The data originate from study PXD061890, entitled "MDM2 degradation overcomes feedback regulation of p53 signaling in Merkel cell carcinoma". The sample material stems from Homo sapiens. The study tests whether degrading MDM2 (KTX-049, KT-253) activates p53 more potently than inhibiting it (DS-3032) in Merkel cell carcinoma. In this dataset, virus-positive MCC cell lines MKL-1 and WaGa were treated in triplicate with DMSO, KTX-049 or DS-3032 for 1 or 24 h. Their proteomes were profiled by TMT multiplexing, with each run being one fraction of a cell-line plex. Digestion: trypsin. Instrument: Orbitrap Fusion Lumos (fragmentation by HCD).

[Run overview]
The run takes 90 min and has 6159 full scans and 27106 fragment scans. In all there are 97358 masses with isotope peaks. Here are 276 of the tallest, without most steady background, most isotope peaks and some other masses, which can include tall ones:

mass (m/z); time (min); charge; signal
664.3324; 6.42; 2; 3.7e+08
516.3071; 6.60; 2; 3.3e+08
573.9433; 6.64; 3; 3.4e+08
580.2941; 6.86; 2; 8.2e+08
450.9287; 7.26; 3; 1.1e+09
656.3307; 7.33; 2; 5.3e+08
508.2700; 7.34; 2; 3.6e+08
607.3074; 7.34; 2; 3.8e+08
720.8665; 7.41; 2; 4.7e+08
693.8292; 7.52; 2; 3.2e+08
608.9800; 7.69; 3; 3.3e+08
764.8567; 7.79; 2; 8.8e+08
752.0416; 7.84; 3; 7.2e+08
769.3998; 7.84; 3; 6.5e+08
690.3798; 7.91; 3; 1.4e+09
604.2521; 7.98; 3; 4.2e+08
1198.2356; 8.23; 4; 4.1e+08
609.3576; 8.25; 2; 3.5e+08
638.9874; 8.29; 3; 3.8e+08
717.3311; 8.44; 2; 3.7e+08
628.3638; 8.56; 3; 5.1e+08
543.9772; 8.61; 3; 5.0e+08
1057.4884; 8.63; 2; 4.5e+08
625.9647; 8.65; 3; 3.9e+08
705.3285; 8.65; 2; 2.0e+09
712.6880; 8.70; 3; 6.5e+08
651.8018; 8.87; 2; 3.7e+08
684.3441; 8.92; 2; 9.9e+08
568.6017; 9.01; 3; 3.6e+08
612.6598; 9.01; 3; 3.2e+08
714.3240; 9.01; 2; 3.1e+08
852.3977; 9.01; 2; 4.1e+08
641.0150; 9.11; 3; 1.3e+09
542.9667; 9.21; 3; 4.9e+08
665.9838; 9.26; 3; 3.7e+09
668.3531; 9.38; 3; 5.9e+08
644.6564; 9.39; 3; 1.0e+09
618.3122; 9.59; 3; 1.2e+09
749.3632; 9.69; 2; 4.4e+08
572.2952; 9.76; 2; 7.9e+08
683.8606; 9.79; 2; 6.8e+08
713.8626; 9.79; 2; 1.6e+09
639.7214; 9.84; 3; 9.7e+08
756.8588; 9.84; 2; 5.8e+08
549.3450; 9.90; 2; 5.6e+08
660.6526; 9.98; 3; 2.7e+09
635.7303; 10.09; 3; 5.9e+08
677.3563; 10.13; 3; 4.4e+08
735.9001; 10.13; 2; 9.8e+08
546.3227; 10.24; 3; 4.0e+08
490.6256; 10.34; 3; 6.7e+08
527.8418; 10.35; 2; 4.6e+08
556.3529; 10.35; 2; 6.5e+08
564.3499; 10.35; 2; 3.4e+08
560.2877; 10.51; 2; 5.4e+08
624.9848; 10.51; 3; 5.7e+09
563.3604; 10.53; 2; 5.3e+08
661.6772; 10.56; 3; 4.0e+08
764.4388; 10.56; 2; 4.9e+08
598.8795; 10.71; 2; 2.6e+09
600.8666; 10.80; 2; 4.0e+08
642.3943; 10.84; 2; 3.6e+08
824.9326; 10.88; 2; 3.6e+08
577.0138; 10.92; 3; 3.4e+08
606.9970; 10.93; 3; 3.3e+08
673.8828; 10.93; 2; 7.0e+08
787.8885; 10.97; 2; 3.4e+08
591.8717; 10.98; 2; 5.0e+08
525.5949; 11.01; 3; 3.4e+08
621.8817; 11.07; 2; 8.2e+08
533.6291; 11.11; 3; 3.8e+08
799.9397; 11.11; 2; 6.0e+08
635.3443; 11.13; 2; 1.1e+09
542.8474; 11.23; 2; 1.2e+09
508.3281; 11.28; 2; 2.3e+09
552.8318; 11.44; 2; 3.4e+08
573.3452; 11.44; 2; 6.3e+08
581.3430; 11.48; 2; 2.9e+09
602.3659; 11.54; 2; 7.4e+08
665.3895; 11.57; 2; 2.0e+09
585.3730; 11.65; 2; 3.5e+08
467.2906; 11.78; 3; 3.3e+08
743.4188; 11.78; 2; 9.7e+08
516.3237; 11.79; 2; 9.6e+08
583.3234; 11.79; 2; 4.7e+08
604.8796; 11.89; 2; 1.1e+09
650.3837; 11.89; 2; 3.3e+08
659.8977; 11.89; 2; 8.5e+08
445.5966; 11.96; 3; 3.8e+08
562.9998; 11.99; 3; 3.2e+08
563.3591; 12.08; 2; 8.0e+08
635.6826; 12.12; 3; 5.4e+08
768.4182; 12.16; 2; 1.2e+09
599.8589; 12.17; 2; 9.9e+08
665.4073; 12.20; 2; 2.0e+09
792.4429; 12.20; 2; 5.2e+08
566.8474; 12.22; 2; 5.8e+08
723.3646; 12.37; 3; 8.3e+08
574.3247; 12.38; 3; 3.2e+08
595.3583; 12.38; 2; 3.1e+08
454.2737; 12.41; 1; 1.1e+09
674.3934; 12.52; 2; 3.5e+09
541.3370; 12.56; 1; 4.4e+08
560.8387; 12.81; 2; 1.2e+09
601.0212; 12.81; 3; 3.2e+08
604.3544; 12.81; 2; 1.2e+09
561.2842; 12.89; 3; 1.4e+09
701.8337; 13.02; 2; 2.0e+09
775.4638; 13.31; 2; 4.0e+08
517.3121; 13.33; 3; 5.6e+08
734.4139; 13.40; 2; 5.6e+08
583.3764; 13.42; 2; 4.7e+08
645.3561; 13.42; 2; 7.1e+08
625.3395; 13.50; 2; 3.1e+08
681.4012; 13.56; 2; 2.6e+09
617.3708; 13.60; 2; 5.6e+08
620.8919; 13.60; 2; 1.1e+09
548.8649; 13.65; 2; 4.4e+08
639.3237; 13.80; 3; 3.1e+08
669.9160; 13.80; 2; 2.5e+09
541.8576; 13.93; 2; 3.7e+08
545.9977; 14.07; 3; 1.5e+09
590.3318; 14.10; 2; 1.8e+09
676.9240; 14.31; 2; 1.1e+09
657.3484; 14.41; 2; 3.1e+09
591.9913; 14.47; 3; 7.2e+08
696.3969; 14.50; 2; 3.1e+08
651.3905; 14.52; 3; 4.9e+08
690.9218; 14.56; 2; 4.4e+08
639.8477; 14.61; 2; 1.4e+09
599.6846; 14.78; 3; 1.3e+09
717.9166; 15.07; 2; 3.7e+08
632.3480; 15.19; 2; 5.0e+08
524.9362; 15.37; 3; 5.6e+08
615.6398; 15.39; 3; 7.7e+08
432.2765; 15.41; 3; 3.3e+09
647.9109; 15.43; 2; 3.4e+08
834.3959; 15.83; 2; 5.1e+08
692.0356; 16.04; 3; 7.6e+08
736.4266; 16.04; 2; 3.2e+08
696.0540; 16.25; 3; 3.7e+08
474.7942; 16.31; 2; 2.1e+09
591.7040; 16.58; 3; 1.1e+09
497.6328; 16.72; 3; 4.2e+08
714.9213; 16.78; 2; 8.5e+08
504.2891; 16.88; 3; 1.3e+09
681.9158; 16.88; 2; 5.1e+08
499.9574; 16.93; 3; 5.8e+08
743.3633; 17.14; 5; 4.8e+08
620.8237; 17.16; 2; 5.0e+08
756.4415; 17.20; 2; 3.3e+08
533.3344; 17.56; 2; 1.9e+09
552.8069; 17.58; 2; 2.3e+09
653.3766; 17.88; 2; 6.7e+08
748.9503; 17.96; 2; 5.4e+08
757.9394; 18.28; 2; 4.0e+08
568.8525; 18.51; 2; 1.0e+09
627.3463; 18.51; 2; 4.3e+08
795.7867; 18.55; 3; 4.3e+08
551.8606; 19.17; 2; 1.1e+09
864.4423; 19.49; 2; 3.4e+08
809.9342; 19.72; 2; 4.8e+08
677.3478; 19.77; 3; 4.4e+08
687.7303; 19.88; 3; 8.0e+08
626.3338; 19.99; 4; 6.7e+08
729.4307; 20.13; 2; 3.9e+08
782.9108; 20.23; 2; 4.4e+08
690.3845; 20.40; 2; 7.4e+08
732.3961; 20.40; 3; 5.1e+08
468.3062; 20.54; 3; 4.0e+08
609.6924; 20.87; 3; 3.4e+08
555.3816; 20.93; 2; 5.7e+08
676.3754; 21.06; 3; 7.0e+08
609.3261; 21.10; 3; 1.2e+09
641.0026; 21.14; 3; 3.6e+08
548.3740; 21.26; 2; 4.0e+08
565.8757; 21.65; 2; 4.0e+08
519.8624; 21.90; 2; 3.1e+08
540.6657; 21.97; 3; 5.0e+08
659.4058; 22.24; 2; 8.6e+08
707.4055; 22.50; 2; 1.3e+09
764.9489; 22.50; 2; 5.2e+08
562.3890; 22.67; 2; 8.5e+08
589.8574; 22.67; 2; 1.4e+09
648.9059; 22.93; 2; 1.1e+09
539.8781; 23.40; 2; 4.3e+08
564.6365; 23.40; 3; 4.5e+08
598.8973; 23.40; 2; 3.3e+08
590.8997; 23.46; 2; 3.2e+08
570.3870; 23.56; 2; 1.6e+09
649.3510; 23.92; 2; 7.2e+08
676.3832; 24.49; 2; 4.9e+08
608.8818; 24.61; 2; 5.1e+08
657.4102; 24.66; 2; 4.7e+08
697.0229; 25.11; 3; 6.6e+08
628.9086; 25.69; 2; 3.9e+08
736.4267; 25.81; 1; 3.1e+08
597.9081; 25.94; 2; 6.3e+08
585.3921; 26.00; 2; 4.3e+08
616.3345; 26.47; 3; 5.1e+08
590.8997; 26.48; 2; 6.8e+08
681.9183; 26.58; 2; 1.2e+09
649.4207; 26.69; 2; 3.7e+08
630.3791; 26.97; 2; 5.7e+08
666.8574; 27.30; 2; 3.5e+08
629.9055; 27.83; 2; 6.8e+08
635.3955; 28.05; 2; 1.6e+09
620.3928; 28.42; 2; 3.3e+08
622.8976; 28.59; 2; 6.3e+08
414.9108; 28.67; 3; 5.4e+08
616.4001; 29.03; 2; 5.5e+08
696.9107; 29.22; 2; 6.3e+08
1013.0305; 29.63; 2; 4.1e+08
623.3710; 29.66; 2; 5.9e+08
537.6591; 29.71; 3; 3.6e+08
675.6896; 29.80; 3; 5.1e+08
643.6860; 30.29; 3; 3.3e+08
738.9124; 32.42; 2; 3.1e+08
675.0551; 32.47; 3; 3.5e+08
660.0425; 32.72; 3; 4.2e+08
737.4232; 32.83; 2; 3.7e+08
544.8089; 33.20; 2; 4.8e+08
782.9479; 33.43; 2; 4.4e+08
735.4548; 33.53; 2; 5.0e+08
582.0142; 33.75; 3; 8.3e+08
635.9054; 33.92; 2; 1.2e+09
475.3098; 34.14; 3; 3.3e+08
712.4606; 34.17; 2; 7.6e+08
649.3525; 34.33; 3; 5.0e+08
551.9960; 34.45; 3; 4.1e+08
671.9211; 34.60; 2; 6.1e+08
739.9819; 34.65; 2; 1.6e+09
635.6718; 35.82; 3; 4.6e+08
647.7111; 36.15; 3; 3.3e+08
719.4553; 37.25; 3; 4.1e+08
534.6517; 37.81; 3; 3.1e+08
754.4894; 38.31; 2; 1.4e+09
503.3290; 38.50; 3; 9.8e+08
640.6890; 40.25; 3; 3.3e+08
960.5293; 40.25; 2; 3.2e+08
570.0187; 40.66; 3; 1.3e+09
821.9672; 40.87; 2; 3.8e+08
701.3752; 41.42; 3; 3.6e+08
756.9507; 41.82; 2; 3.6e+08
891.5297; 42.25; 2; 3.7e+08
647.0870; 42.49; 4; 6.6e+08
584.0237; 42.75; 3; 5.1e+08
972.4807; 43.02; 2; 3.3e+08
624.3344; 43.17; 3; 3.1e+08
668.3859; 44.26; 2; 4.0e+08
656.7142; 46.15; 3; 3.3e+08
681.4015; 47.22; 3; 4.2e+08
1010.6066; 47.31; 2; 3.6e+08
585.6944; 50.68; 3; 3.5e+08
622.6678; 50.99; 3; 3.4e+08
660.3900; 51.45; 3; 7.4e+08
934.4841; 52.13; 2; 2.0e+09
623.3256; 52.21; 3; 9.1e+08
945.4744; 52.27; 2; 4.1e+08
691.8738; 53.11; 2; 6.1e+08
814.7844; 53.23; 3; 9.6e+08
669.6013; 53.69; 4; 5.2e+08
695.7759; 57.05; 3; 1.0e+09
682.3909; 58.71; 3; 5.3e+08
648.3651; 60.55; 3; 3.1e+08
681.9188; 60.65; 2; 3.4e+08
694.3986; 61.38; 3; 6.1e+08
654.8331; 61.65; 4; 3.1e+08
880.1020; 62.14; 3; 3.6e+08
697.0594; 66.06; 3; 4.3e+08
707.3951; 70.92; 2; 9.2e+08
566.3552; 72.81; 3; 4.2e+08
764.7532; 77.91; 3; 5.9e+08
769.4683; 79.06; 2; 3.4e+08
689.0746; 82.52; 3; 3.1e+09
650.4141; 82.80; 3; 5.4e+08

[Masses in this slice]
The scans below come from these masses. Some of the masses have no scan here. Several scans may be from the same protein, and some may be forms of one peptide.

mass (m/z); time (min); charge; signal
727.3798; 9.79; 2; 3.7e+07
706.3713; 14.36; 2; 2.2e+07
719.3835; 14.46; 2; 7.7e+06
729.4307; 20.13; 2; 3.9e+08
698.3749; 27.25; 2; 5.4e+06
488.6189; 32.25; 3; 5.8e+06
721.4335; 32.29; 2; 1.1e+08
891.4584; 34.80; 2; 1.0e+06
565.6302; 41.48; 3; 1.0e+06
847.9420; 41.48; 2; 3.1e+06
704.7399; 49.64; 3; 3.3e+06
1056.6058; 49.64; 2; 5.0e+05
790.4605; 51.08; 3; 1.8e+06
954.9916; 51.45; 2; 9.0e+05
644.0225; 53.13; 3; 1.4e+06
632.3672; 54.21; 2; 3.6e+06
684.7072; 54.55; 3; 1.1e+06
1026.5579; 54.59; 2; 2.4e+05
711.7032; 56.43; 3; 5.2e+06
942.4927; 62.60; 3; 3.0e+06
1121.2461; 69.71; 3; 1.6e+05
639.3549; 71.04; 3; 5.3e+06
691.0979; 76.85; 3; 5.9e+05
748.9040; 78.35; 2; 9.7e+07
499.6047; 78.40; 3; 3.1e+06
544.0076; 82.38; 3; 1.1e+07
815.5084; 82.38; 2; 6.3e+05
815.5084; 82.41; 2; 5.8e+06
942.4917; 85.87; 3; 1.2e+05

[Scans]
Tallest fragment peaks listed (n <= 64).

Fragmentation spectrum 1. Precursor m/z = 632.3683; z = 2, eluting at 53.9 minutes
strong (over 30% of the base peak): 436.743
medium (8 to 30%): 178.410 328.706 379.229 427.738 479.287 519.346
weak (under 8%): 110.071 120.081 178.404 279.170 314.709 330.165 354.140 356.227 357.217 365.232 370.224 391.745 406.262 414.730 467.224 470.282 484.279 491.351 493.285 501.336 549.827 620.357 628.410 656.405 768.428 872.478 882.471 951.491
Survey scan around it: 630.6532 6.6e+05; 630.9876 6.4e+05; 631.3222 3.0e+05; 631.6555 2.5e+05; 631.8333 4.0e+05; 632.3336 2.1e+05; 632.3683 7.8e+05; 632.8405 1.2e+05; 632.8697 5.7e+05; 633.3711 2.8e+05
Peak annotations:
| m/z | ion |
|---|---|
| 279.170 | y2+ +LF |
| 406.262 | b1+ +(+304.21)-T |
| 519.346 | b2+ +L |
| 656.405 | b3+ +H |
| 379.229 | b4++ +T |
| 872.478 | b5+ +D |
| 436.743 | b5++ |
| 493.285 | b6++ +I |
| 549.827 | b7++ +L |
| 501.336 | b2-H2O+ |
| 370.224 | b4-H2O++ |
| 427.738 | b5-H2O++ |
| 484.279 | b6-H2O++ |
| 491.351 | a2+ |
| 628.410 | a3+ |
| 330.165 | internal TDI |
| 354.140 | internal HTD |
| 467.224 | internal LHTD |
| 110.071 | immonium H |
| 120.081 | immonium F |
Best hit: (+304.21)-TLHTDILF (confidence 99%)
Protein: Pre-mRNA-splicing factor ATP-dependent RNA helicase DHX16 (DHX16, O60231)

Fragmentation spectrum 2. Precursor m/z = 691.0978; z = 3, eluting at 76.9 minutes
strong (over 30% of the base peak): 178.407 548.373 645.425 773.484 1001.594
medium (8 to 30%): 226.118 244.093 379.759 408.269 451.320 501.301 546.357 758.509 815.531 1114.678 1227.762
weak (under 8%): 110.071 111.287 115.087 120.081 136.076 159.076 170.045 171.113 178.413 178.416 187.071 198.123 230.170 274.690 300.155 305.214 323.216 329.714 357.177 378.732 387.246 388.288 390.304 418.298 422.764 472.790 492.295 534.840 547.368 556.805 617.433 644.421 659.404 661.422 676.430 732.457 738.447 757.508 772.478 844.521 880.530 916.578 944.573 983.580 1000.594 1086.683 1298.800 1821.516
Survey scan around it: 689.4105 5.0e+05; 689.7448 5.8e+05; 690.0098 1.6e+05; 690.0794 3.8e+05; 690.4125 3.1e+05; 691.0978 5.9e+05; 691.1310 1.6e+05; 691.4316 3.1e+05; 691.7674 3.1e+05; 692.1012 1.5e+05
Peak annotations:
| m/z | ion |
|---|---|
| 451.320 | y1+ +K(+304.21) |
| 1227.762 | y5+ |
| 1298.800 | y6+ +A |
| 418.298 | b1+ +(+304.21)-L |
| 645.425 | b3+ +AR |
| 323.216 | b3++ |
| 773.484 | b4+ +Q |
| 387.246 | b4++ |
| 844.521 | b5+ +A |
| 422.764 | b5++ |
| 378.732 | b4-NH3++ |
| 390.304 | a1+ |
| 617.433 | a3+ |
Best hit: (+304.21)-LARQAQSK(+304.21)EK(+304.21) (confidence 85%)
Protein: ATP-binding cassette sub-family F member 2 (ABCF2, Q9UG63)

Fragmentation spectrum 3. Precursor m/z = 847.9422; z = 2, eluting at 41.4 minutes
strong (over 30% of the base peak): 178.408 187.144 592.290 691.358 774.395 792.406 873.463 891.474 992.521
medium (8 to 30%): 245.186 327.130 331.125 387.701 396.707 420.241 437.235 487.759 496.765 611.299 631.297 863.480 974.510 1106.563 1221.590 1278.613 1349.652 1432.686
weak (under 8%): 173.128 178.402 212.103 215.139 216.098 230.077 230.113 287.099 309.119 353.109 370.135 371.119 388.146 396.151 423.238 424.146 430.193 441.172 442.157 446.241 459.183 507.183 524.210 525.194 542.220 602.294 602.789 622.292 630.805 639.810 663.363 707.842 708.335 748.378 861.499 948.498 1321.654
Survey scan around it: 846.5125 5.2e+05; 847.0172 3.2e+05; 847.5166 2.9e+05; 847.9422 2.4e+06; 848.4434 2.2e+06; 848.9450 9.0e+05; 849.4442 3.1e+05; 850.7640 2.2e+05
Peak annotations:
| m/z | ion |
|---|---|
| 245.186 | y2+ +IL |
| 420.241 | b1+ +(+304.21)-D |
| 592.290 | b3+ +GD |
| 691.358 | b4+ +V |
| 792.406 | b5+ +T |
| 891.474 | b6+ +V |
| 992.521 | b7+ +T |
| 1106.563 | b8+ +N |
| 1221.590 | b9+ +D |
| 1278.613 | b10+ +G |
| 1349.652 | b11+ +A |
| 774.395 | b5-H2O+ |
| 873.463 | b6-H2O+ |
| 974.510 | b7-H2O+ |
| 1432.686 | b12-H2O+ |
| 663.363 | a4+ |
| 863.480 | a6+ |
| 1321.654 | a11+ |
| 187.144 | internal TI-CO |
| 212.103 | internal GAT-H2O |
| 215.139 | internal TI |
| 216.098 | internal TN |
| 230.077 | internal ND |
| 230.113 | internal GAT |
| 287.099 | internal NDG |
| 331.125 | internal TND |
| 388.146 | internal TNDG |
| 430.193 | internal VTND |
Best hit: (+304.21)-DGDVTVTNDGATIL (confidence 99%)
Protein: T-complex protein 1 subunit epsilon (CCT5, P48643)

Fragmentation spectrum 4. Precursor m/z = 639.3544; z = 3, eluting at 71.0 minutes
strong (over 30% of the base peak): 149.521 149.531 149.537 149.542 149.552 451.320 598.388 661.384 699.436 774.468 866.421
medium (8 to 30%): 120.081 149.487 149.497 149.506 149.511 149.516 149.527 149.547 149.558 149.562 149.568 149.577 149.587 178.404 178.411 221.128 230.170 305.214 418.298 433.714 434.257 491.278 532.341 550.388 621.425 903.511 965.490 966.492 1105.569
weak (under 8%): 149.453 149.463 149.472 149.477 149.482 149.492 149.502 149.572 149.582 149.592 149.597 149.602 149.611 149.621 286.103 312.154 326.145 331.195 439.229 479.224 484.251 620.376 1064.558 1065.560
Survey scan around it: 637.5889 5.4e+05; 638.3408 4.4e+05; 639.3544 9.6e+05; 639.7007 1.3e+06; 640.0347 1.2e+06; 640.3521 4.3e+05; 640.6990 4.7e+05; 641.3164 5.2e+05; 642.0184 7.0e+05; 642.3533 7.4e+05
Peak annotations: -
Best hit: no confident match
Seems to contain ions of: (+304.21)-LNELESDLTFK(+304.21), charge 3, m/z 639.70; its peaks: y1+ 451.320, b2+ 532.341, y2+ 598.388, b3+ 661.384, y3+ 699.436, b4+ 774.468, b5+ 903.511, b7+ 1105.569

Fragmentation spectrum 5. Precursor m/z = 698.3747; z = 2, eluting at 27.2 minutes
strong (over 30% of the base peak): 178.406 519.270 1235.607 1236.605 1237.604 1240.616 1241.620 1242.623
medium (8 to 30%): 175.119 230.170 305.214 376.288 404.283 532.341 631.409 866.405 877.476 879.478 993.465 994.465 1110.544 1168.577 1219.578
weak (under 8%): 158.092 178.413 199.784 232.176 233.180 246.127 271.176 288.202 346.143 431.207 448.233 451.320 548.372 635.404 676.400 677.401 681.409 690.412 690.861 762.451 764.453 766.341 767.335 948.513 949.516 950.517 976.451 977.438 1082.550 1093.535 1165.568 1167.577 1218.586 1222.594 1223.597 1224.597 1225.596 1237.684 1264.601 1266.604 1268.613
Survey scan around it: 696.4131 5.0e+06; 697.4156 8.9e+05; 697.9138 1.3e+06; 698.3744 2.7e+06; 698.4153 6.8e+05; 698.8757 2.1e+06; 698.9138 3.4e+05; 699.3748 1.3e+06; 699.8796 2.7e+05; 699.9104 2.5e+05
Peak annotations:
| m/z | ion |
|---|---|
| 175.119 | y1+ +R |
| 288.202 | y2+ +L |
| 448.233 | y3+ +C(+57.02) |
| 519.270 | y4+ +A |
| 404.283 | b1+ +(+304.21)-V |
| 532.341 | b2+ +Q |
| 631.409 | b3+ +V |
| 762.451 | b4+ +M |
| 877.476 | b5+ +D |
| 948.513 | b6+ +A |
| 158.092 | y1-NH3+ |
| 271.176 | y2-NH3+ |
| 431.207 | y3-NH3+ |
| 376.288 | a1+ |
| 346.143 | internal VMD |
| 305.214 | whole tag |
Best hit: (+304.21)-VQVMDAC(+57.02)LR (confidence 99%)
Protein: RING-box protein 2 (RNF7, Q9UBF6)

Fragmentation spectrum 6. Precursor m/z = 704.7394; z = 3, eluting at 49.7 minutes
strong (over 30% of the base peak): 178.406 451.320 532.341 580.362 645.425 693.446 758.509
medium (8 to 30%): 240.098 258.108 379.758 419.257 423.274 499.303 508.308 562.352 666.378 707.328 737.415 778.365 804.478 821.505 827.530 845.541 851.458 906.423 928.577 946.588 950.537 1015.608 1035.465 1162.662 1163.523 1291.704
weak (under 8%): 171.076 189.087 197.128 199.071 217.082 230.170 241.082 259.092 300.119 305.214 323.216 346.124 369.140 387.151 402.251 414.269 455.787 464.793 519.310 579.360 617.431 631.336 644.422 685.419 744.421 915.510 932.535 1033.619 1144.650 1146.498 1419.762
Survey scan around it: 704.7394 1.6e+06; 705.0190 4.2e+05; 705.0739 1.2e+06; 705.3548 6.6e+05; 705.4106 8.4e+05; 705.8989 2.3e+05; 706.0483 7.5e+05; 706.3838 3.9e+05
Peak annotations:
| m/z | ion |
|---|---|
| 451.320 | y1+ +K(+304.21) |
| 580.362 | y2+ +E |
| 693.446 | y3+ +I |
| 821.505 | y4+ +Q |
| 419.257 | b1+ +(+304.21)-N |
| 532.341 | b2+ +L |
| 645.425 | b3+ +L |
| 758.509 | b4+ +L |
| 845.541 | b5+ +S |
| 946.588 | b6+ +T |
| 1033.619 | b7+ +S |
| 1162.662 | b8+ +E |
| 1291.704 | b9+ +E |
| 1419.762 | b10+ +Q |
| 562.352 | y2-H2O+ |
| 804.478 | y4-NH3+ |
| 402.251 | y4-H2O++ |
| 932.535 | y5-H2O+ |
| 827.530 | b5-H2O+ |
| 928.577 | b6-H2O+ |
| 1015.608 | b7-H2O+ |
| 1144.650 | b8-H2O+ |
| 617.431 | a3+ |
| 171.076 | internal ST-H2O |
| 189.087 | internal ST |
| 199.071 | internal SE-H2O |
| 217.082 | internal SE |
| 240.098 | internal EQ-H2O |
| 241.082 | internal EE-H2O |
| 258.108 | internal EQ |
| 259.092 | internal EE |
| 346.124 | internal SEE |
| 369.140 | internal EEQ-H2O |
| 387.151 | internal EEQ |
| 305.214 | whole tag |
Best hit: (+304.21)-NLLLSTSEEQIEK(+304.21) (confidence 99%)
Protein: Interferon alpha/beta receptor 1 (IFNAR1, P17181)

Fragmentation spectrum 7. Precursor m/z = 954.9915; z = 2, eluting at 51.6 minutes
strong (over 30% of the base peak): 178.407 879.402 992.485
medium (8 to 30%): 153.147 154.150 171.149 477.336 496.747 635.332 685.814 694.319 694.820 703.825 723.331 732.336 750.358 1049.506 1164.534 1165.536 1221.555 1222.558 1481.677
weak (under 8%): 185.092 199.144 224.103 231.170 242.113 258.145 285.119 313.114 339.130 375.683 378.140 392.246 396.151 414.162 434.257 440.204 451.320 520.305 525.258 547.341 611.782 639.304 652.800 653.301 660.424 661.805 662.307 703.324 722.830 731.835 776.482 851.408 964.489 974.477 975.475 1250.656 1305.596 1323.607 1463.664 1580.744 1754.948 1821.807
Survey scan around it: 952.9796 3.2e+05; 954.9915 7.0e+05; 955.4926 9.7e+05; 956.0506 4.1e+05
Peak annotations:
| m/z | ion |
|---|---|
| 231.170 | y2+ +VL |
| 392.246 | b1+ +(+304.21)-S |
| 520.305 | b2+ +Q |
| 635.332 | b3+ +D |
| 750.358 | b4+ +D |
| 879.402 | b5+ +E |
| 992.485 | b6+ +I |
| 1049.506 | b7+ +G |
| 1164.534 | b8+ +D |
| 1221.555 | b9+ +G |
| 974.477 | b6-H2O+ |
| 851.408 | a5+ |
| 964.489 | a6+ |
| 258.145 | internal TGV |
| 975.475 | b6-H2O+ isotope |
| 1165.536 | b8+ isotope |
| 1222.558 | b9+ isotope |
Best hit: (+304.21)-SQDDEIGDGTTGVVVL (confidence 99%)
Protein: T-complex protein 1 subunit epsilon (CCT5, P48643)

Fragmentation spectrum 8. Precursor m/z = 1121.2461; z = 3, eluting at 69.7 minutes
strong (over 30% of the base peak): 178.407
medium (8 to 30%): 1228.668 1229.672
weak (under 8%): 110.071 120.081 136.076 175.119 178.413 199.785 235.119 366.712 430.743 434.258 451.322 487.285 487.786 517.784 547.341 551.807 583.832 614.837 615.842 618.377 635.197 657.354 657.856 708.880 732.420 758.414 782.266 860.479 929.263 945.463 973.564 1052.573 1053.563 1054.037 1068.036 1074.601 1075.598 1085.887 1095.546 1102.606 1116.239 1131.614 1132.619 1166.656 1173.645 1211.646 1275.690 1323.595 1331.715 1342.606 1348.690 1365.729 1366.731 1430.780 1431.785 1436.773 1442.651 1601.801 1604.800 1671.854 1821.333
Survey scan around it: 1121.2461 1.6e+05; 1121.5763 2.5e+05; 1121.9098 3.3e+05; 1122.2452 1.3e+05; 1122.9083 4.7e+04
Peak annotations:
| m/z | ion |
|---|---|
| 175.119 | y1+ +R |
| 1074.601 | y9+ |
| 1131.614 | y10+ +G |
| 1228.668 | y11+ +P |
| 614.837 | y11++ |
| 1365.729 | y12+ +H |
| 1436.773 | y13+ +A |
| 434.258 | b1+ +(+304.21)-E |
| 547.341 | b2+ +L |
| 618.377 | b3+ +A |
| 732.420 | b4+ +N |
| 860.479 | b5+ +Q |
| 973.564 | b6+ +L |
| 1102.606 | b7+ +E |
| 1173.645 | b8+ +A |
| 1331.715 | b10+ +TG |
| 1430.780 | b11+ +V |
| 1211.646 | y11-NH3+ |
| 1348.690 | y12-NH3+ |
| 110.071 | immonium H |
| 120.081 | immonium F |
| 136.076 | immonium Y |
| 1132.619 | y10+ isotope |
| 1229.672 | y11+ isotope |
| 1366.731 | y12+ isotope |
| 1431.785 | b11+ isotope |
Best hit: (+304.21)-ELANQLEATGVTC(+57.02)YAAHPGPVNSELFLR (confidence 99%)
Protein: Dehydrogenase/reductase SDR family member 13 (DHRS13, Q6UX07)

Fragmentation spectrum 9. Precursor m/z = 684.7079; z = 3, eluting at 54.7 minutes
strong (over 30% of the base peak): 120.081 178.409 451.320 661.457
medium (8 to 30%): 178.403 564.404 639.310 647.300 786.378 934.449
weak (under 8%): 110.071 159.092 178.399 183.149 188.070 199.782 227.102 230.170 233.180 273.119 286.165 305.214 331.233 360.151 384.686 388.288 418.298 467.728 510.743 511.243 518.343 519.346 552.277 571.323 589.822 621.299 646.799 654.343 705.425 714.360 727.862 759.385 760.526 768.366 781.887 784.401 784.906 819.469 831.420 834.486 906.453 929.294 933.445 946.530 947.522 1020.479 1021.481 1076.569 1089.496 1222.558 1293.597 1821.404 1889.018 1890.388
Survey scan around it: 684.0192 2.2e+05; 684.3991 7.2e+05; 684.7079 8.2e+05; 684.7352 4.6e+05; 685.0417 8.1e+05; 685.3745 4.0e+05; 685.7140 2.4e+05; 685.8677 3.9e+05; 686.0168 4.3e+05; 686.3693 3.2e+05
Peak annotations:
| m/z | ion |
|---|---|
| 451.320 | y1+ +K(+304.21) |
| 564.404 | y2+ +L |
| 661.457 | y3+ +P |
| 331.233 | y3++ |
| 760.526 | y4+ +V |
| 552.277 | b2+ +(+304.21)-SC(+57.02) |
| 639.310 | b3+ +S |
| 786.378 | b4+ +F |
| 933.445 | b5+ +F |
| 1020.479 | b6+ +S |
| 621.299 | b3-H2O+ |
| 768.366 | b4-H2O+ |
| 1089.496 | b7-H2O+ |
| 273.119 | internal SNA |
| 360.151 | internal SSNA |
| 120.081 | immonium F |
| 305.214 | whole tag |
Best hit: (+304.21)-SC(+57.02)SFFSSNAVPLK(+304.21) (confidence 99%)
Protein: Phosphatidylinositol 4-phosphate 3-kinase C2 domain-containing subunit alpha (PIK3C2A, O00443)

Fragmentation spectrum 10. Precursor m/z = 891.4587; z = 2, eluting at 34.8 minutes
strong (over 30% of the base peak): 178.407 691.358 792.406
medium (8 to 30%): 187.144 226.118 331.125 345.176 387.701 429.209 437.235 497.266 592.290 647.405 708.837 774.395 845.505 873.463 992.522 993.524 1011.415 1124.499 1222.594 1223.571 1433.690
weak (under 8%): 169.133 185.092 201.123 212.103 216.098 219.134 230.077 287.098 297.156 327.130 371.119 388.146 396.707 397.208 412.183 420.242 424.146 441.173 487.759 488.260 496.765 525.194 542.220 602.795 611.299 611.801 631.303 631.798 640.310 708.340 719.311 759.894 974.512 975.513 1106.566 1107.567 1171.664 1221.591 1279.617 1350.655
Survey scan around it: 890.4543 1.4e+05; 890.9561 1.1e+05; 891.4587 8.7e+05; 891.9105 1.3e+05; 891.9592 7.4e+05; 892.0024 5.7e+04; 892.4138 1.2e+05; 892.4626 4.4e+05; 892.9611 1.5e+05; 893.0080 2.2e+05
Compared with scan 3, this peptide measures about 87.03 Da heavier. The peaks in common include scan 3's b1+, b3+, b4+, b5+, b7+, b8+ and b9+.
Peak annotations:
| m/z | ion |
|---|---|
| 219.134 | y2+ +LS |
| 420.242 | b1+ +(+304.21)-D |
| 592.290 | b3+ +GD |
| 691.358 | b4+ +V |
| 792.406 | b5+ +T |
| 992.522 | b7+ +VT |
| 1106.566 | b8+ +N |
| 1221.591 | b9+ +D |
| 201.123 | y2-H2O+ |
| 774.395 | b5-H2O+ |
| 873.463 | b6-H2O+ |
| 974.512 | b7-H2O+ |
| 287.098 | internal NDG |
| 331.125 | internal TND |
| 388.146 | internal TNDG |
| 975.513 | b7-H2O+ isotope |
| 993.524 | b7+ isotope |
| 1222.594 | b9+ isotope |
Best hit: (+304.21)-DGDVTVTNDGATILS (confidence 99%)
Protein: T-complex protein 1 subunit epsilon (CCT5, P48643)

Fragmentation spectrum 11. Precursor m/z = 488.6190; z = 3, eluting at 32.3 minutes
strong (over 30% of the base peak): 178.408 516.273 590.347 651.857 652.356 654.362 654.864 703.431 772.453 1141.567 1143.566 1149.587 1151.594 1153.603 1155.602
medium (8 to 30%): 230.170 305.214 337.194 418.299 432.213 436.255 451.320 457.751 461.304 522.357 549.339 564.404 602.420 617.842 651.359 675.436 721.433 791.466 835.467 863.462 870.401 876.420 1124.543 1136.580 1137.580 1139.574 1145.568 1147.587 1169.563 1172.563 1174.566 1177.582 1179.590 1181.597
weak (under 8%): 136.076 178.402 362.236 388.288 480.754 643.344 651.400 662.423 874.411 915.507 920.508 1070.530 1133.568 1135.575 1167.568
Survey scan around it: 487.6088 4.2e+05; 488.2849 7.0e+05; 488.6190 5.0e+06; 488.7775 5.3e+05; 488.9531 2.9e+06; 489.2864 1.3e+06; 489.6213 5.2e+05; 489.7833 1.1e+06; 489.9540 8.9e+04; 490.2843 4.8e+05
Peak annotations:
| m/z | ion |
|---|---|
| 451.320 | y1+ +K(+304.21) |
| 522.357 | y2+ +A |
| 337.194 | y3++ +E(+21.98) |
| 915.507 | y5+ +IE |
| 436.255 | b1+ +(+304.21)-M |
| 549.339 | b2+ +I |
| 662.423 | b3+ +I |
| 791.466 | b4+ +E |
| 305.214 | whole tag |
Best hit: (+304.21)-MIIEEAK(+304.21) + a sodium ion in place of a proton (+21.982 Da) (site open) (confidence 35%)
Protein: T-complex protein 1 subunit epsilon (CCT5, P48643) (or a close relative), if the peptide is right

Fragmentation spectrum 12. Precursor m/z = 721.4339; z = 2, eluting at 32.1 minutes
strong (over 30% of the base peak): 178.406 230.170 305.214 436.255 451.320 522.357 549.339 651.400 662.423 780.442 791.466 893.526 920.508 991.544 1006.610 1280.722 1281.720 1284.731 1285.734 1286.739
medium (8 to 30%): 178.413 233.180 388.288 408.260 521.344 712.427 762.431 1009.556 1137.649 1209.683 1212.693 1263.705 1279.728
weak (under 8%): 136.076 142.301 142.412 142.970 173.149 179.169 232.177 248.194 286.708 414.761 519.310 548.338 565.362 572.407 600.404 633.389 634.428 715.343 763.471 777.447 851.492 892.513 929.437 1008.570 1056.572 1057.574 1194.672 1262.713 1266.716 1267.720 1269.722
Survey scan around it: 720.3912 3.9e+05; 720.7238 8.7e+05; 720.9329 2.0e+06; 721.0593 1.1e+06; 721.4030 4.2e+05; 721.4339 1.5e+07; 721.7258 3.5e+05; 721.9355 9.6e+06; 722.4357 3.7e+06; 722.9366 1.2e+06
Peak annotations:
| m/z | ion |
|---|---|
| 451.320 | y1+ +K(+304.21) |
| 522.357 | y2+ +A |
| 651.400 | y3+ +E |
| 780.442 | y4+ +E |
| 893.526 | y5+ +I |
| 1006.610 | y6+ +I |
| 436.255 | b1+ +(+304.21)-M |
| 549.339 | b2+ +I |
| 662.423 | b3+ +I |
| 791.466 | b4+ +E |
| 920.508 | b5+ +E |
| 991.544 | b6+ +A |
| 633.389 | y3-H2O+ |
| 762.431 | y4-H2O+ |
| 408.260 | a1+ |
| 521.344 | a2+ |
| 634.428 | a3+ |
| 763.471 | a4+ |
| 892.513 | a5+ |
| 712.427 | prec-H2O++ |
| 305.214 | whole tag |
Best hit: (+304.21)-MIIEEAK(+304.21) (confidence 50%) / (+304.21)-MLLEEAK(+304.21) (confidence 50%)
Mass alone cannot separate the I and L versions.
Protein: T-complex protein 1 subunit epsilon (CCT5, P48643) (or a close relative)

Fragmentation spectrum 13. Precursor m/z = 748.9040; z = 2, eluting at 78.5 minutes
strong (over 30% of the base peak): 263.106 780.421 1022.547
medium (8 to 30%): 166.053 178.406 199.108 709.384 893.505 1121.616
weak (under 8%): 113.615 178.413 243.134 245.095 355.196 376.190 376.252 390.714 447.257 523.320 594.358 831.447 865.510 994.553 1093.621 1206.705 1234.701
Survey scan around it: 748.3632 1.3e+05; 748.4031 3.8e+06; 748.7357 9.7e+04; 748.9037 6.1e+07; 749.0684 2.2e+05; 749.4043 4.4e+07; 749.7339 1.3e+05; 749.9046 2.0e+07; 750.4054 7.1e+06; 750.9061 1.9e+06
Peak annotations:
| m/z | ion |
|---|---|
| 166.053 | y1+ +M(+15.99) |
| 263.106 | y2+ +P |
| 376.190 | y3+ +I |
| 376.252 | b1+ +(+304.21)-A |
| 523.320 | b2+ +F |
| 594.358 | b3+ +A |
| 709.384 | b4+ +D |
| 780.421 | b5+ +A |
| 893.505 | b6+ +L |
| 1022.547 | b7+ +E |
| 1121.616 | b8+ +V |
| 1234.701 | b9+ +I |
| 199.108 | y2-CH4SO+ |
| 245.095 | y2-H2O+ |
| 865.510 | a6+ |
| 994.553 | a7+ |
| 1093.621 | a8+ |
| 1206.705 | a9+ |
| 243.134 | internal LE |
Best hit: (+304.21)-AFADALEVIPM(+15.99) (confidence 99%)
Protein: T-complex protein 1 subunit epsilon (CCT5, P48643)

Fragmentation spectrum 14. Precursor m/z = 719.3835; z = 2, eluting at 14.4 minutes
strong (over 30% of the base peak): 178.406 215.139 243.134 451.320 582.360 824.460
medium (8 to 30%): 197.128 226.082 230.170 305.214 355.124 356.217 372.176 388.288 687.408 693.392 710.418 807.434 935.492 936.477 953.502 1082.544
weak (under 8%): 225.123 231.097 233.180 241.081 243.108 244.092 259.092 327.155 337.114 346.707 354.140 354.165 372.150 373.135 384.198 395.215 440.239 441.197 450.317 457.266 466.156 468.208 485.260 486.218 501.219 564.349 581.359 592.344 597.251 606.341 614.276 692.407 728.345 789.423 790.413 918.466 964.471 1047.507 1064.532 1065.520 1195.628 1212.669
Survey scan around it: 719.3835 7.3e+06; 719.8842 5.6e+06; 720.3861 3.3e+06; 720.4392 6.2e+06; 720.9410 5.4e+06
Peak annotations:
| m/z | ion |
|---|---|
| 451.320 | y1+ +K(+304.21) |
| 582.360 | y2+ +M |
| 710.418 | y3+ +Q |
| 824.460 | y4+ +N |
| 953.502 | y5+ +E |
| 1082.544 | y6+ +E |
| 1195.628 | y7+ +L |
| 243.134 | b2+ +LE |
| 356.217 | b3+ +L |
| 485.260 | b4+ +E |
| 728.345 | b6+ +EN |
| 564.349 | y2-H2O+ |
| 692.407 | y3-H2O+ |
| 693.392 | y3-NH3+ |
| 807.434 | y4-NH3+ |
| 935.492 | y5-H2O+ |
| 936.477 | y5-NH3+ |
| 1064.532 | y6-H2O+ |
| 1065.520 | y6-NH3+ |
| 225.123 | b2-H2O+ |
| 215.139 | a2+ |
| 457.266 | a4+ |
| 226.082 | internal EN-H2O |
| 231.097 | internal EE-CO |
| 241.081 | internal EE-H2O |
| 243.108 | internal NQ |
| 244.092 | internal EN |
| 259.092 | internal EE |
| 354.140 | internal ENQ-H2O |
| 354.165 | internal ELE-H2O |
| 355.124 | internal EEN-H2O |
| 372.150 | internal ENQ |
| 372.176 | internal ELE |
| 373.135 | internal EEN |
| 486.218 | internal LEEN |
| 501.219 | internal ELEE |
| 305.214 | whole tag |
Best hit: LELEENQMK(+304.21) (confidence 99%)
Protein: ATP-binding cassette sub-family F member 2 (ABCF2, Q9UG63)

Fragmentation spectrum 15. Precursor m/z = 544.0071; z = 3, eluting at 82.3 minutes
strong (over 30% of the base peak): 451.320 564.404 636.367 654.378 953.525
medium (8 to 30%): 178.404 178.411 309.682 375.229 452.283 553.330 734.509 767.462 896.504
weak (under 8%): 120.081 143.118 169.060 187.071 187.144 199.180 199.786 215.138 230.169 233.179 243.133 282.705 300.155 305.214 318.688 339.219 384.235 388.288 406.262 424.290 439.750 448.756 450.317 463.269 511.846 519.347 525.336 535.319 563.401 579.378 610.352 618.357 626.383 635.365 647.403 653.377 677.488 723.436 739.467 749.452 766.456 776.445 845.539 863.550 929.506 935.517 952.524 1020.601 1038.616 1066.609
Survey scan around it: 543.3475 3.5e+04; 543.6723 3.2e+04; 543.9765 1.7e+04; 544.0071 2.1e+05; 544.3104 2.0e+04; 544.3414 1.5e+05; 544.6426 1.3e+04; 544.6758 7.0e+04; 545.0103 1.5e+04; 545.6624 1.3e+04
Peak annotations:
| m/z | ion |
|---|---|
| 451.320 | y1+ +K(+304.21) |
| 564.404 | y2+ +L |
| 282.705 | y2++ |
| 677.488 | y3+ +L |
| 734.509 | y4+ +G |
| 863.550 | y5+ +E |
| 452.283 | b1+ +(+304.21)-F |
| 553.330 | b2+ +T |
| 654.378 | b3+ +T |
| 767.462 | b4+ +L |
| 896.504 | b5+ +E |
| 953.525 | b6+ +G |
| 1066.609 | b7+ +L |
| 845.539 | y5-H2O+ |
| 535.319 | b2-H2O+ |
| 636.367 | b3-H2O+ |
| 749.452 | b4-H2O+ |
| 935.517 | b6-H2O+ |
| 424.290 | a1+ |
| 525.336 | a2+ |
| 626.383 | a3+ |
| 739.467 | a4+ |
| 1038.616 | a7+ |
| 169.060 | internal EG-H2O |
| 187.071 | internal EG |
| 187.144 | internal TL-CO |
| 215.138 | internal TL |
| 243.133 | internal LE |
| 300.155 | internal LEG |
| 120.081 | immonium F |
| 305.214 | whole tag |
Best hit: (+304.21)-FTTLEGLLK(+304.21) (confidence 99%)
Protein: Zinc finger protein ZPR1 (ZPR1, O75312)

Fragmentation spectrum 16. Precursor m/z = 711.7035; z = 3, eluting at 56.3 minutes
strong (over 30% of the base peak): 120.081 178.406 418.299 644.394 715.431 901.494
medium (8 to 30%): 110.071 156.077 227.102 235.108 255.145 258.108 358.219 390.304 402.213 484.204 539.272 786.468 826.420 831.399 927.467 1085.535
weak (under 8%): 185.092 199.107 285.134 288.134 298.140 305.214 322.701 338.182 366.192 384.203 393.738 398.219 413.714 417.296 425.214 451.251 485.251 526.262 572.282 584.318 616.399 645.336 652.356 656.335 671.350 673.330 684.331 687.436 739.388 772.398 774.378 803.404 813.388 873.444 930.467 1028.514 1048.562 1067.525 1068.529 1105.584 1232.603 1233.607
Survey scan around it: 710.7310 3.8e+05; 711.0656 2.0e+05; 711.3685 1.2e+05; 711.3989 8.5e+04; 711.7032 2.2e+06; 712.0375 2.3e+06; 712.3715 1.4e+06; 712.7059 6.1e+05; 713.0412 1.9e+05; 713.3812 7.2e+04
Peak annotations:
| m/z | ion |
|---|---|
| 156.077 | y1+ +H |
| 255.145 | y2+ +V |
| 402.213 | y3+ +F |
| 539.272 | y4+ +H |
| 652.356 | y5+ +L |
| 739.388 | y6+ +S |
| 826.420 | y7+ +S |
| 413.714 | y7++ |
| 927.467 | y8+ +T |
| 1028.514 | y9+ +T |
| 1085.535 | y10+ +G |
| 1232.603 | y11+ +F |
| 418.299 | b1+ +(+304.21)-L |
| 644.394 | b3+ +PE |
| 715.431 | b4+ +A |
| 786.468 | b5+ +A |
| 901.494 | b6+ +D |
| 1048.562 | b7+ +F |
| 1105.584 | b8+ +G |
| 384.203 | y3-H2O+ |
| 1067.525 | y10-H2O+ |
| 390.304 | a1+ |
| 616.399 | a3+ |
| 687.436 | a4+ |
| 199.107 | internal PE-CO |
| 227.102 | internal PE |
| 258.108 | internal AAD |
| 285.134 | internal HF |
| 298.140 | internal PEA |
| 338.182 | internal SLH |
| 398.219 | internal LHF |
| 425.214 | internal SSLH |
| 484.204 | internal PEAAD |
| 485.251 | internal SLHF |
| 110.071 | immonium H |
| 120.081 | immonium F |
| 305.214 | whole tag |
| 1068.529 | y10-H2O+ isotope |
| 1233.607 | y11+ isotope |
Best hit: (+304.21)-LPEAADFGTTSSLHFVH (confidence 99%)
Protein: G-rich sequence factor 1 (GRSF1, Q12849)

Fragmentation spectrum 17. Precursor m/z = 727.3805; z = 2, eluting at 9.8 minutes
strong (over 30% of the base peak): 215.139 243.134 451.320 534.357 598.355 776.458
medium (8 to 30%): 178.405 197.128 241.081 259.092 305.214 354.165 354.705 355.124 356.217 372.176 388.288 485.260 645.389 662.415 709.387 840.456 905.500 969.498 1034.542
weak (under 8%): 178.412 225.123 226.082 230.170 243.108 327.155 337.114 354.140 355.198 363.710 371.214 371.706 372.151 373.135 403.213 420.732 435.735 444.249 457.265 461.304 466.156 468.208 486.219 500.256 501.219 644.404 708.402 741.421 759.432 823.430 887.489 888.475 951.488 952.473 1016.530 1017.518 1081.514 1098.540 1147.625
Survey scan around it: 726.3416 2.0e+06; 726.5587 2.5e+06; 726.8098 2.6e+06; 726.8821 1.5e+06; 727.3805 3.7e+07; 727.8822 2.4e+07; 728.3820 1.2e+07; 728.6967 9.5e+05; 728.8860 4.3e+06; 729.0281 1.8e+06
Compared with scan 14, this peptide measures about 15.99 Da heavier. The peaks in common include that scan's b2+, b3+, b4+ and y1+. Shifted by that mass: scan 14's y2+ to 598.355, y4+ to 840.456, y5+ to 969.498, y6+ to 1098.540.
Peak annotations:
| m/z | ion |
|---|---|
| 451.320 | y1+ +K(+304.21) |
| 598.355 | y2+ +M(+15.99) |
| 840.456 | y4+ +NQ |
| 420.732 | y4++ |
| 969.498 | y5+ +E |
| 1098.540 | y6+ +E |
| 243.134 | b2+ +LE |
| 356.217 | b3+ +L |
| 485.260 | b4+ +E |
| 534.357 | y2-CH4SO+ |
| 662.415 | y3-CH4SO+ |
| 708.402 | y3-H2O+ |
| 709.387 | y3-NH3+ |
| 776.458 | y4-CH4SO+ |
| 823.430 | y4-NH3+ |
| 905.500 | y5-CH4SO+ |
| 951.488 | y5-H2O+ |
| 952.473 | y5-NH3+ |
| 1034.542 | y6-CH4SO+ |
| 1081.514 | y6-NH3+ |
| 1147.625 | y7-CH4SO+ |
| 225.123 | b2-H2O+ |
| 215.139 | a2+ |
| 457.265 | a4+ |
| 241.081 | internal EE-H2O |
| 243.108 | internal NQ |
| 259.092 | internal EE |
| 354.140 | internal ENQ-H2O |
| 354.165 | internal ELE-H2O |
| 355.124 | internal EEN-H2O |
| 372.151 | internal ENQ |
| 372.176 | internal ELE |
| 373.135 | internal EEN |
| 486.219 | internal LEEN |
| 501.219 | internal ELEE |
| 305.214 | whole tag |
Best hit: LELEENQM(+15.99)K(+304.21) (confidence 99%)
Protein: ATP-binding cassette sub-family F member 2 (ABCF2, Q9UG63)

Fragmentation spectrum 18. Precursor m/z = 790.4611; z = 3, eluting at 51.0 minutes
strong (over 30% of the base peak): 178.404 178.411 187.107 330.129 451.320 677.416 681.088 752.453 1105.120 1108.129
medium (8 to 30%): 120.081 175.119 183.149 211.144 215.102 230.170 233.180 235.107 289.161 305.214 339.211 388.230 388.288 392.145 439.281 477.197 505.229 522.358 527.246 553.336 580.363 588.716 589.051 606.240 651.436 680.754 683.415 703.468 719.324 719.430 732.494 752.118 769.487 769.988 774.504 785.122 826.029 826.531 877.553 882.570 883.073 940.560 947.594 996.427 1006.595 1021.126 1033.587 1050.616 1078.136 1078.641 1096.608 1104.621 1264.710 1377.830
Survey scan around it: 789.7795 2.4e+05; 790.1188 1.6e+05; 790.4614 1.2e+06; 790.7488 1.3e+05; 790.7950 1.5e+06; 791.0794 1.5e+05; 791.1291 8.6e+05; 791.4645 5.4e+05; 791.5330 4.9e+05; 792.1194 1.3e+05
Peak annotations:
| m/z | ion |
|---|---|
| 175.119 | y1+ +R |
| 289.161 | y3+ +GG |
| 388.230 | y4+ +V |
| 877.553 | y6+ +GK(+304.21) |
| 439.281 | y6++ |
| 1006.595 | y7+ +E |
| 553.336 | y8++ +V |
| 769.487 | y9++ +K(+304.21) |
| 826.029 | y10++ +I |
| 882.570 | y11++ +L |
| 680.754 | y13+++ +FE |
| 1078.136 | y14++ +D |
| 752.118 | y15+++ +V |
| 215.102 | b2+ +DV |
| 330.129 | b3+ +D |
| 477.197 | b4+ +F |
| 606.240 | b5+ +E |
| 719.324 | b6+ +L |
| 1264.710 | b8+ +IK(+304.21) |
| 187.107 | a2+ |
| 392.145 | internal DFE |
| 505.229 | internal DFEL |
| 774.504 | internal IK(+304.21)VE |
| 120.081 | immonium F |
| 305.214 | whole tag |
| 769.988 | y9++ isotope |
| 826.531 | y10++ isotope |
| 883.073 | y11++ isotope |
| 1078.641 | y14++ isotope |
Best hit: DVDFELIK(+304.21)VEGK(+304.21)VGGR (confidence 99%)
Protein: T-complex protein 1 subunit epsilon (CCT5, P48643)

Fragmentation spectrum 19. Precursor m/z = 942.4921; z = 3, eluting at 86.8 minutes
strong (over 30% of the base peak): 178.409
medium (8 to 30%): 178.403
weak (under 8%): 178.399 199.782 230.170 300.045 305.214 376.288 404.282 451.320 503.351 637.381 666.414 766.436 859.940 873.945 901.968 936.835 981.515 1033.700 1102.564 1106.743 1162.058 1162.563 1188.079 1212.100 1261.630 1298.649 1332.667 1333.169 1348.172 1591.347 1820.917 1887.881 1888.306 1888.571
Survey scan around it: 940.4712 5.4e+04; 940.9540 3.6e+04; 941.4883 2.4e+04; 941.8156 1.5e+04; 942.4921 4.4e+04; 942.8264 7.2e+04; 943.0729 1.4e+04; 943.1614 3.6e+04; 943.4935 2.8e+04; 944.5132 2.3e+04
Peak annotations: -
Best hit: unknown

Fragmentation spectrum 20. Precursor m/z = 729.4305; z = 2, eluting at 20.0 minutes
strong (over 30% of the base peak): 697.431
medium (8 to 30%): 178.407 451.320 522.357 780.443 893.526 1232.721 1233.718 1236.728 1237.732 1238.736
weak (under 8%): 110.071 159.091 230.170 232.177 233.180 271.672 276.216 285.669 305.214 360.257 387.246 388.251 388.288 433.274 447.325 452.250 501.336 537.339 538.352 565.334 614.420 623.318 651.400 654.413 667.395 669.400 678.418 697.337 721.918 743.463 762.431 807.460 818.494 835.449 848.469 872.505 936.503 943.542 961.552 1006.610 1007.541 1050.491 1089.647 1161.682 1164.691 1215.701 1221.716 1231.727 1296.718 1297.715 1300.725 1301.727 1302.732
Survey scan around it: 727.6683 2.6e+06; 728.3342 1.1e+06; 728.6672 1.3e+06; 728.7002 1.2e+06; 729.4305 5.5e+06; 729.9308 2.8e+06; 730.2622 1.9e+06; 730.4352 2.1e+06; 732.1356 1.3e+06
Peak annotations:
| m/z | ion |
|---|---|
| 451.320 | y1+ +K(+304.21) |
| 522.357 | y2+ +A |
| 651.400 | y3+ +E |
| 780.443 | y4+ +E |
| 893.526 | y5+ +I |
| 1006.610 | y6+ +I |
| 452.250 | b1+ +(+304.21)-M(+15.99) |
| 565.334 | b2+ +I |
| 678.418 | b3+ +I |
| 807.460 | b4+ +E |
| 936.503 | b5+ +E |
| 1007.541 | b6+ +A |
| 762.431 | y4-H2O+ |
| 501.336 | b2-CH4SO+ |
| 614.420 | b3-CH4SO+ |
| 743.463 | b4-CH4SO+ |
| 872.505 | b5-CH4SO+ |
| 943.542 | b6-CH4SO+ |
| 537.339 | a2+ |
| 697.431 | prec-CH4SO++ |
| 305.214 | whole tag |
Best hit: (+304.21)-M(+15.99)IIEEAK(+304.21) (confidence 50%) / (+304.21)-M(+15.99)LLEEAK(+304.21) (confidence 50%)
Mass alone cannot separate the I and L versions.
Protein: T-complex protein 1 subunit epsilon (CCT5, P48643) (or a close relative)

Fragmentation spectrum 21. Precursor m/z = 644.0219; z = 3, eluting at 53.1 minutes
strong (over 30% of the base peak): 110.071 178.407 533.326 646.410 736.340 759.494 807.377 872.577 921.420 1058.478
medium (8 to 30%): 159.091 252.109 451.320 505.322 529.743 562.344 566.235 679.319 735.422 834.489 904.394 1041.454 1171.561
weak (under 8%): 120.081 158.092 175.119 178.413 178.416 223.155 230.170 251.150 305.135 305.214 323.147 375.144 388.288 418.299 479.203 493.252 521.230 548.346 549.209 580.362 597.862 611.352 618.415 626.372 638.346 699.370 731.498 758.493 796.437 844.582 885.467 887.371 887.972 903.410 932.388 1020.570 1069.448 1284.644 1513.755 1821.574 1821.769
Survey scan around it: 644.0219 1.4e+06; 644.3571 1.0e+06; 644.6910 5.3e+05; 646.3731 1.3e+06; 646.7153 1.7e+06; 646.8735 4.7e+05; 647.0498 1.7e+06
Peak annotations:
| m/z | ion |
|---|---|
| 175.119 | y1+ +R |
| 479.203 | y4+ +SC(+57.02)G |
| 566.235 | y5+ +S |
| 679.319 | y6+ +I |
| 736.340 | y7+ +G |
| 807.377 | y8+ +A |
| 921.420 | y9+ +N |
| 1058.478 | y10+ +H |
| 529.743 | y10++ |
| 1171.561 | y11+ +I |
| 1284.644 | y12+ +L |
| 699.370 | y13++ +I |
| 418.299 | b1+ +(+304.21)-L |
| 533.326 | b2+ +D |
| 646.410 | b3+ +I |
| 759.494 | b4+ +L |
| 872.577 | b5+ +I |
| 505.322 | b6++ +H |
| 562.344 | b7++ +N |
| 597.862 | b8++ +A |
| 626.372 | b9++ +G |
| 158.092 | y1-NH3+ |
| 375.144 | y3-NH3+ |
| 549.209 | y5-NH3+ |
| 903.410 | y9-H2O+ |
| 904.394 | y9-NH3+ |
| 1041.454 | y10-NH3+ |
| 521.230 | y10-NH3++ |
| 618.415 | a3+ |
| 731.498 | a4+ |
| 844.582 | a5+ |
| 638.346 | prec-NH3+++ |
| 223.155 | internal IH-CO |
| 251.150 | internal IH |
| 252.109 | internal HN |
| 323.147 | internal HNA |
| 110.071 | immonium H |
| 305.214 | whole tag |
Best hit: (+304.21)-LDILIHNAGISSC(+57.02)GR (confidence 99%)
Protein: Dehydrogenase/reductase SDR family member 13 (DHRS13, Q6UX07)

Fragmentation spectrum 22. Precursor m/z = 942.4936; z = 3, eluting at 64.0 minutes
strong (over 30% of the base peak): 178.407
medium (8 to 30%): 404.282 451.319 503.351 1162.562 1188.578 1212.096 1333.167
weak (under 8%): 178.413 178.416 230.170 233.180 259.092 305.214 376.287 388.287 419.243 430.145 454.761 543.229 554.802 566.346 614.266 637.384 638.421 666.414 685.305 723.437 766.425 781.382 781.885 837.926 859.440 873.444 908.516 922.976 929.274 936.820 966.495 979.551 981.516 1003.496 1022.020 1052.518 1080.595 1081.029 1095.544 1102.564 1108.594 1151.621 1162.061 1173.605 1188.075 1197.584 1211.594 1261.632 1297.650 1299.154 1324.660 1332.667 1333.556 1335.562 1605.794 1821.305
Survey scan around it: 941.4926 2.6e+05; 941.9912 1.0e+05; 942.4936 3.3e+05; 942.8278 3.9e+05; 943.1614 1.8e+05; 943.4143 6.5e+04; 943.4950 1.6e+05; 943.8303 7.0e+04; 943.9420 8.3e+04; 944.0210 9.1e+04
Peak annotations: -
Best hit: none found

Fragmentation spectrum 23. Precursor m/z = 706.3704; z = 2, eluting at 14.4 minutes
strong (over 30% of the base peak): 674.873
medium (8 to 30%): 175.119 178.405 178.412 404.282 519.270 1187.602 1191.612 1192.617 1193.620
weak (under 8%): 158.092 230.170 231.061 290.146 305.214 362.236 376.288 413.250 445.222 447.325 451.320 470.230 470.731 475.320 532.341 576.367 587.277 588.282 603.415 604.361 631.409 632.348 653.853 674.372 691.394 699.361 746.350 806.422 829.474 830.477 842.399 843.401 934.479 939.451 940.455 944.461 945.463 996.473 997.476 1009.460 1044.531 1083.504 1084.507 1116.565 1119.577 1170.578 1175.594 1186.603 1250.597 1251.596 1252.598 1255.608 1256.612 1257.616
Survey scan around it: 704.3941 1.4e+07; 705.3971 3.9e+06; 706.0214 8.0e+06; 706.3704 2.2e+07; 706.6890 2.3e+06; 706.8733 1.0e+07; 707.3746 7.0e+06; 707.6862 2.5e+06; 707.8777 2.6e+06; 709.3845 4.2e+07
Compared with scan 5, this peptide measures about 15.99 Da heavier. Recurring here: that scan's b1+, b2+, b3+, y1+ and y4+.
Peak annotations:
| m/z | ion |
|---|---|
| 175.119 | y1+ +R |
| 519.270 | y4+ +AC(+57.02)L |
| 404.282 | b1+ +(+304.21)-V |
| 532.341 | b2+ +Q |
| 631.409 | b3+ +V |
| 158.092 | y1-NH3+ |
| 944.461 | y8-CH4SO+ |
| 829.474 | b5-CH4SO+ |
| 376.288 | a1+ |
| 603.415 | a3+ |
| 674.372 | prec-CH4SO++ |
| 305.214 | whole tag |
Best hit: (+304.21)-VQVM(+15.99)DAC(+57.02)LR (confidence 90%)
Protein: RING-box protein 2 (RNF7, Q9UBF6)

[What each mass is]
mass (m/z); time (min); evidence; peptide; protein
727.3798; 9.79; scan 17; LELEENQM(+15.99)K(+304.21); ABCF2
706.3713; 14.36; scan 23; (+304.21)-VQVM(+15.99)DAC(+57.02)LR; RNF7
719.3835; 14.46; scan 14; LELEENQMK(+304.21); ABCF2
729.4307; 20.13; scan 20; (+304.21)-M(+15.99)IIEEAK(+304.21) (I or L uncertain); CCT5 (or a close relative)
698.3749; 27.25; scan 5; (+304.21)-VQVMDAC(+57.02)LR; RNF7
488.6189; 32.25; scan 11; (+304.21)-MIIEEAK(+304.21) and a sodium ion in place of a proton (+21.982 Da), position not fixed by the fragments (only a guess); CCT5 (or a close relative), if the peptide is right
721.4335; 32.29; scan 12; (+304.21)-MIIEEAK(+304.21) (I or L uncertain); CCT5 (or a close relative)
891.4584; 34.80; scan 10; (+304.21)-DGDVTVTNDGATILS; CCT5
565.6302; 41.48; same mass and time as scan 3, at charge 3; (+304.21)-DGDVTVTNDGATIL; CCT5
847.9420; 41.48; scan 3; (+304.21)-DGDVTVTNDGATIL; CCT5
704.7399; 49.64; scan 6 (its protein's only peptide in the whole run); (+304.21)-NLLLSTSEEQIEK(+304.21); IFNAR1 (rests on one peptide)
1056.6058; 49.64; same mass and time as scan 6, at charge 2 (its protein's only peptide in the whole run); (+304.21)-NLLLSTSEEQIEK(+304.21); IFNAR1 (rests on one peptide)
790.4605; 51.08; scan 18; DVDFELIK(+304.21)VEGK(+304.21)VGGR; CCT5
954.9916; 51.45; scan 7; (+304.21)-SQDDEIGDGTTGVVVL; CCT5
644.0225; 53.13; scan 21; (+304.21)-LDILIHNAGISSC(+57.02)GR; DHRS13
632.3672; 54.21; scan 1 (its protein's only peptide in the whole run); (+304.21)-TLHTDILF; DHX16 (rests on one peptide)
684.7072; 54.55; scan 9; (+304.21)-SC(+57.02)SFFSSNAVPLK(+304.21); PIK3C2A
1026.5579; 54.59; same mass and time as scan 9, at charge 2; (+304.21)-SC(+57.02)SFFSSNAVPLK(+304.21); PIK3C2A
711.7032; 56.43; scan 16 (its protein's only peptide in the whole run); (+304.21)-LPEAADFGTTSSLHFVH; GRSF1 (rests on one peptide)
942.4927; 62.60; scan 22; unknown; -
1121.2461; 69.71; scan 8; (+304.21)-ELANQLEATGVTC(+57.02)YAAHPGPVNSELFLR; DHRS13
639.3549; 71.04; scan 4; unknown; -
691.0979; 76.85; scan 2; (+304.21)-LARQAQSK(+304.21)EK(+304.21); ABCF2
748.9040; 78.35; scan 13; (+304.21)-AFADALEVIPM(+15.99); CCT5
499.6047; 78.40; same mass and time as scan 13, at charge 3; (+304.21)-AFADALEVIPM(+15.99); CCT5
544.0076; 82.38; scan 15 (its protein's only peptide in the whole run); (+304.21)-FTTLEGLLK(+304.21); ZPR1 (rests on one peptide)
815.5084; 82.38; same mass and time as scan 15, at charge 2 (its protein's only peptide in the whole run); (+304.21)-FTTLEGLLK(+304.21); ZPR1 (rests on one peptide)
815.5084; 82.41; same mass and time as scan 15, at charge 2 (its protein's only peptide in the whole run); (+304.21)-FTTLEGLLK(+304.21); ZPR1 (rests on one peptide)
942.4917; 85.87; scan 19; unknown; -

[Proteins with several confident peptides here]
- Scans 2, 14 and 17: 2 peptides of ATP-binding cassette sub-family F member 2 (ABCF2, Q9UG63). These scans cover residues 318-326 and 352-361 of its 623 residues.
- Scans 3, 7, 10, 12, 13, 18 and 20: 6 peptides of T-complex protein 1 subunit epsilon (CCT5, P48643). These scans cover residues 65-79, 97-112, 203-218, 393-399 and 450-460 of its 541 residues. 1 of the peptides could also come from a close relative. Scan 11 may belong here too.
- Scans 8 and 21: 2 peptides of Dehydrogenase/reductase SDR family member 13 (DHRS13, Q6UX07). These scans cover residues 116-130 and 210-237 of its 377 residues.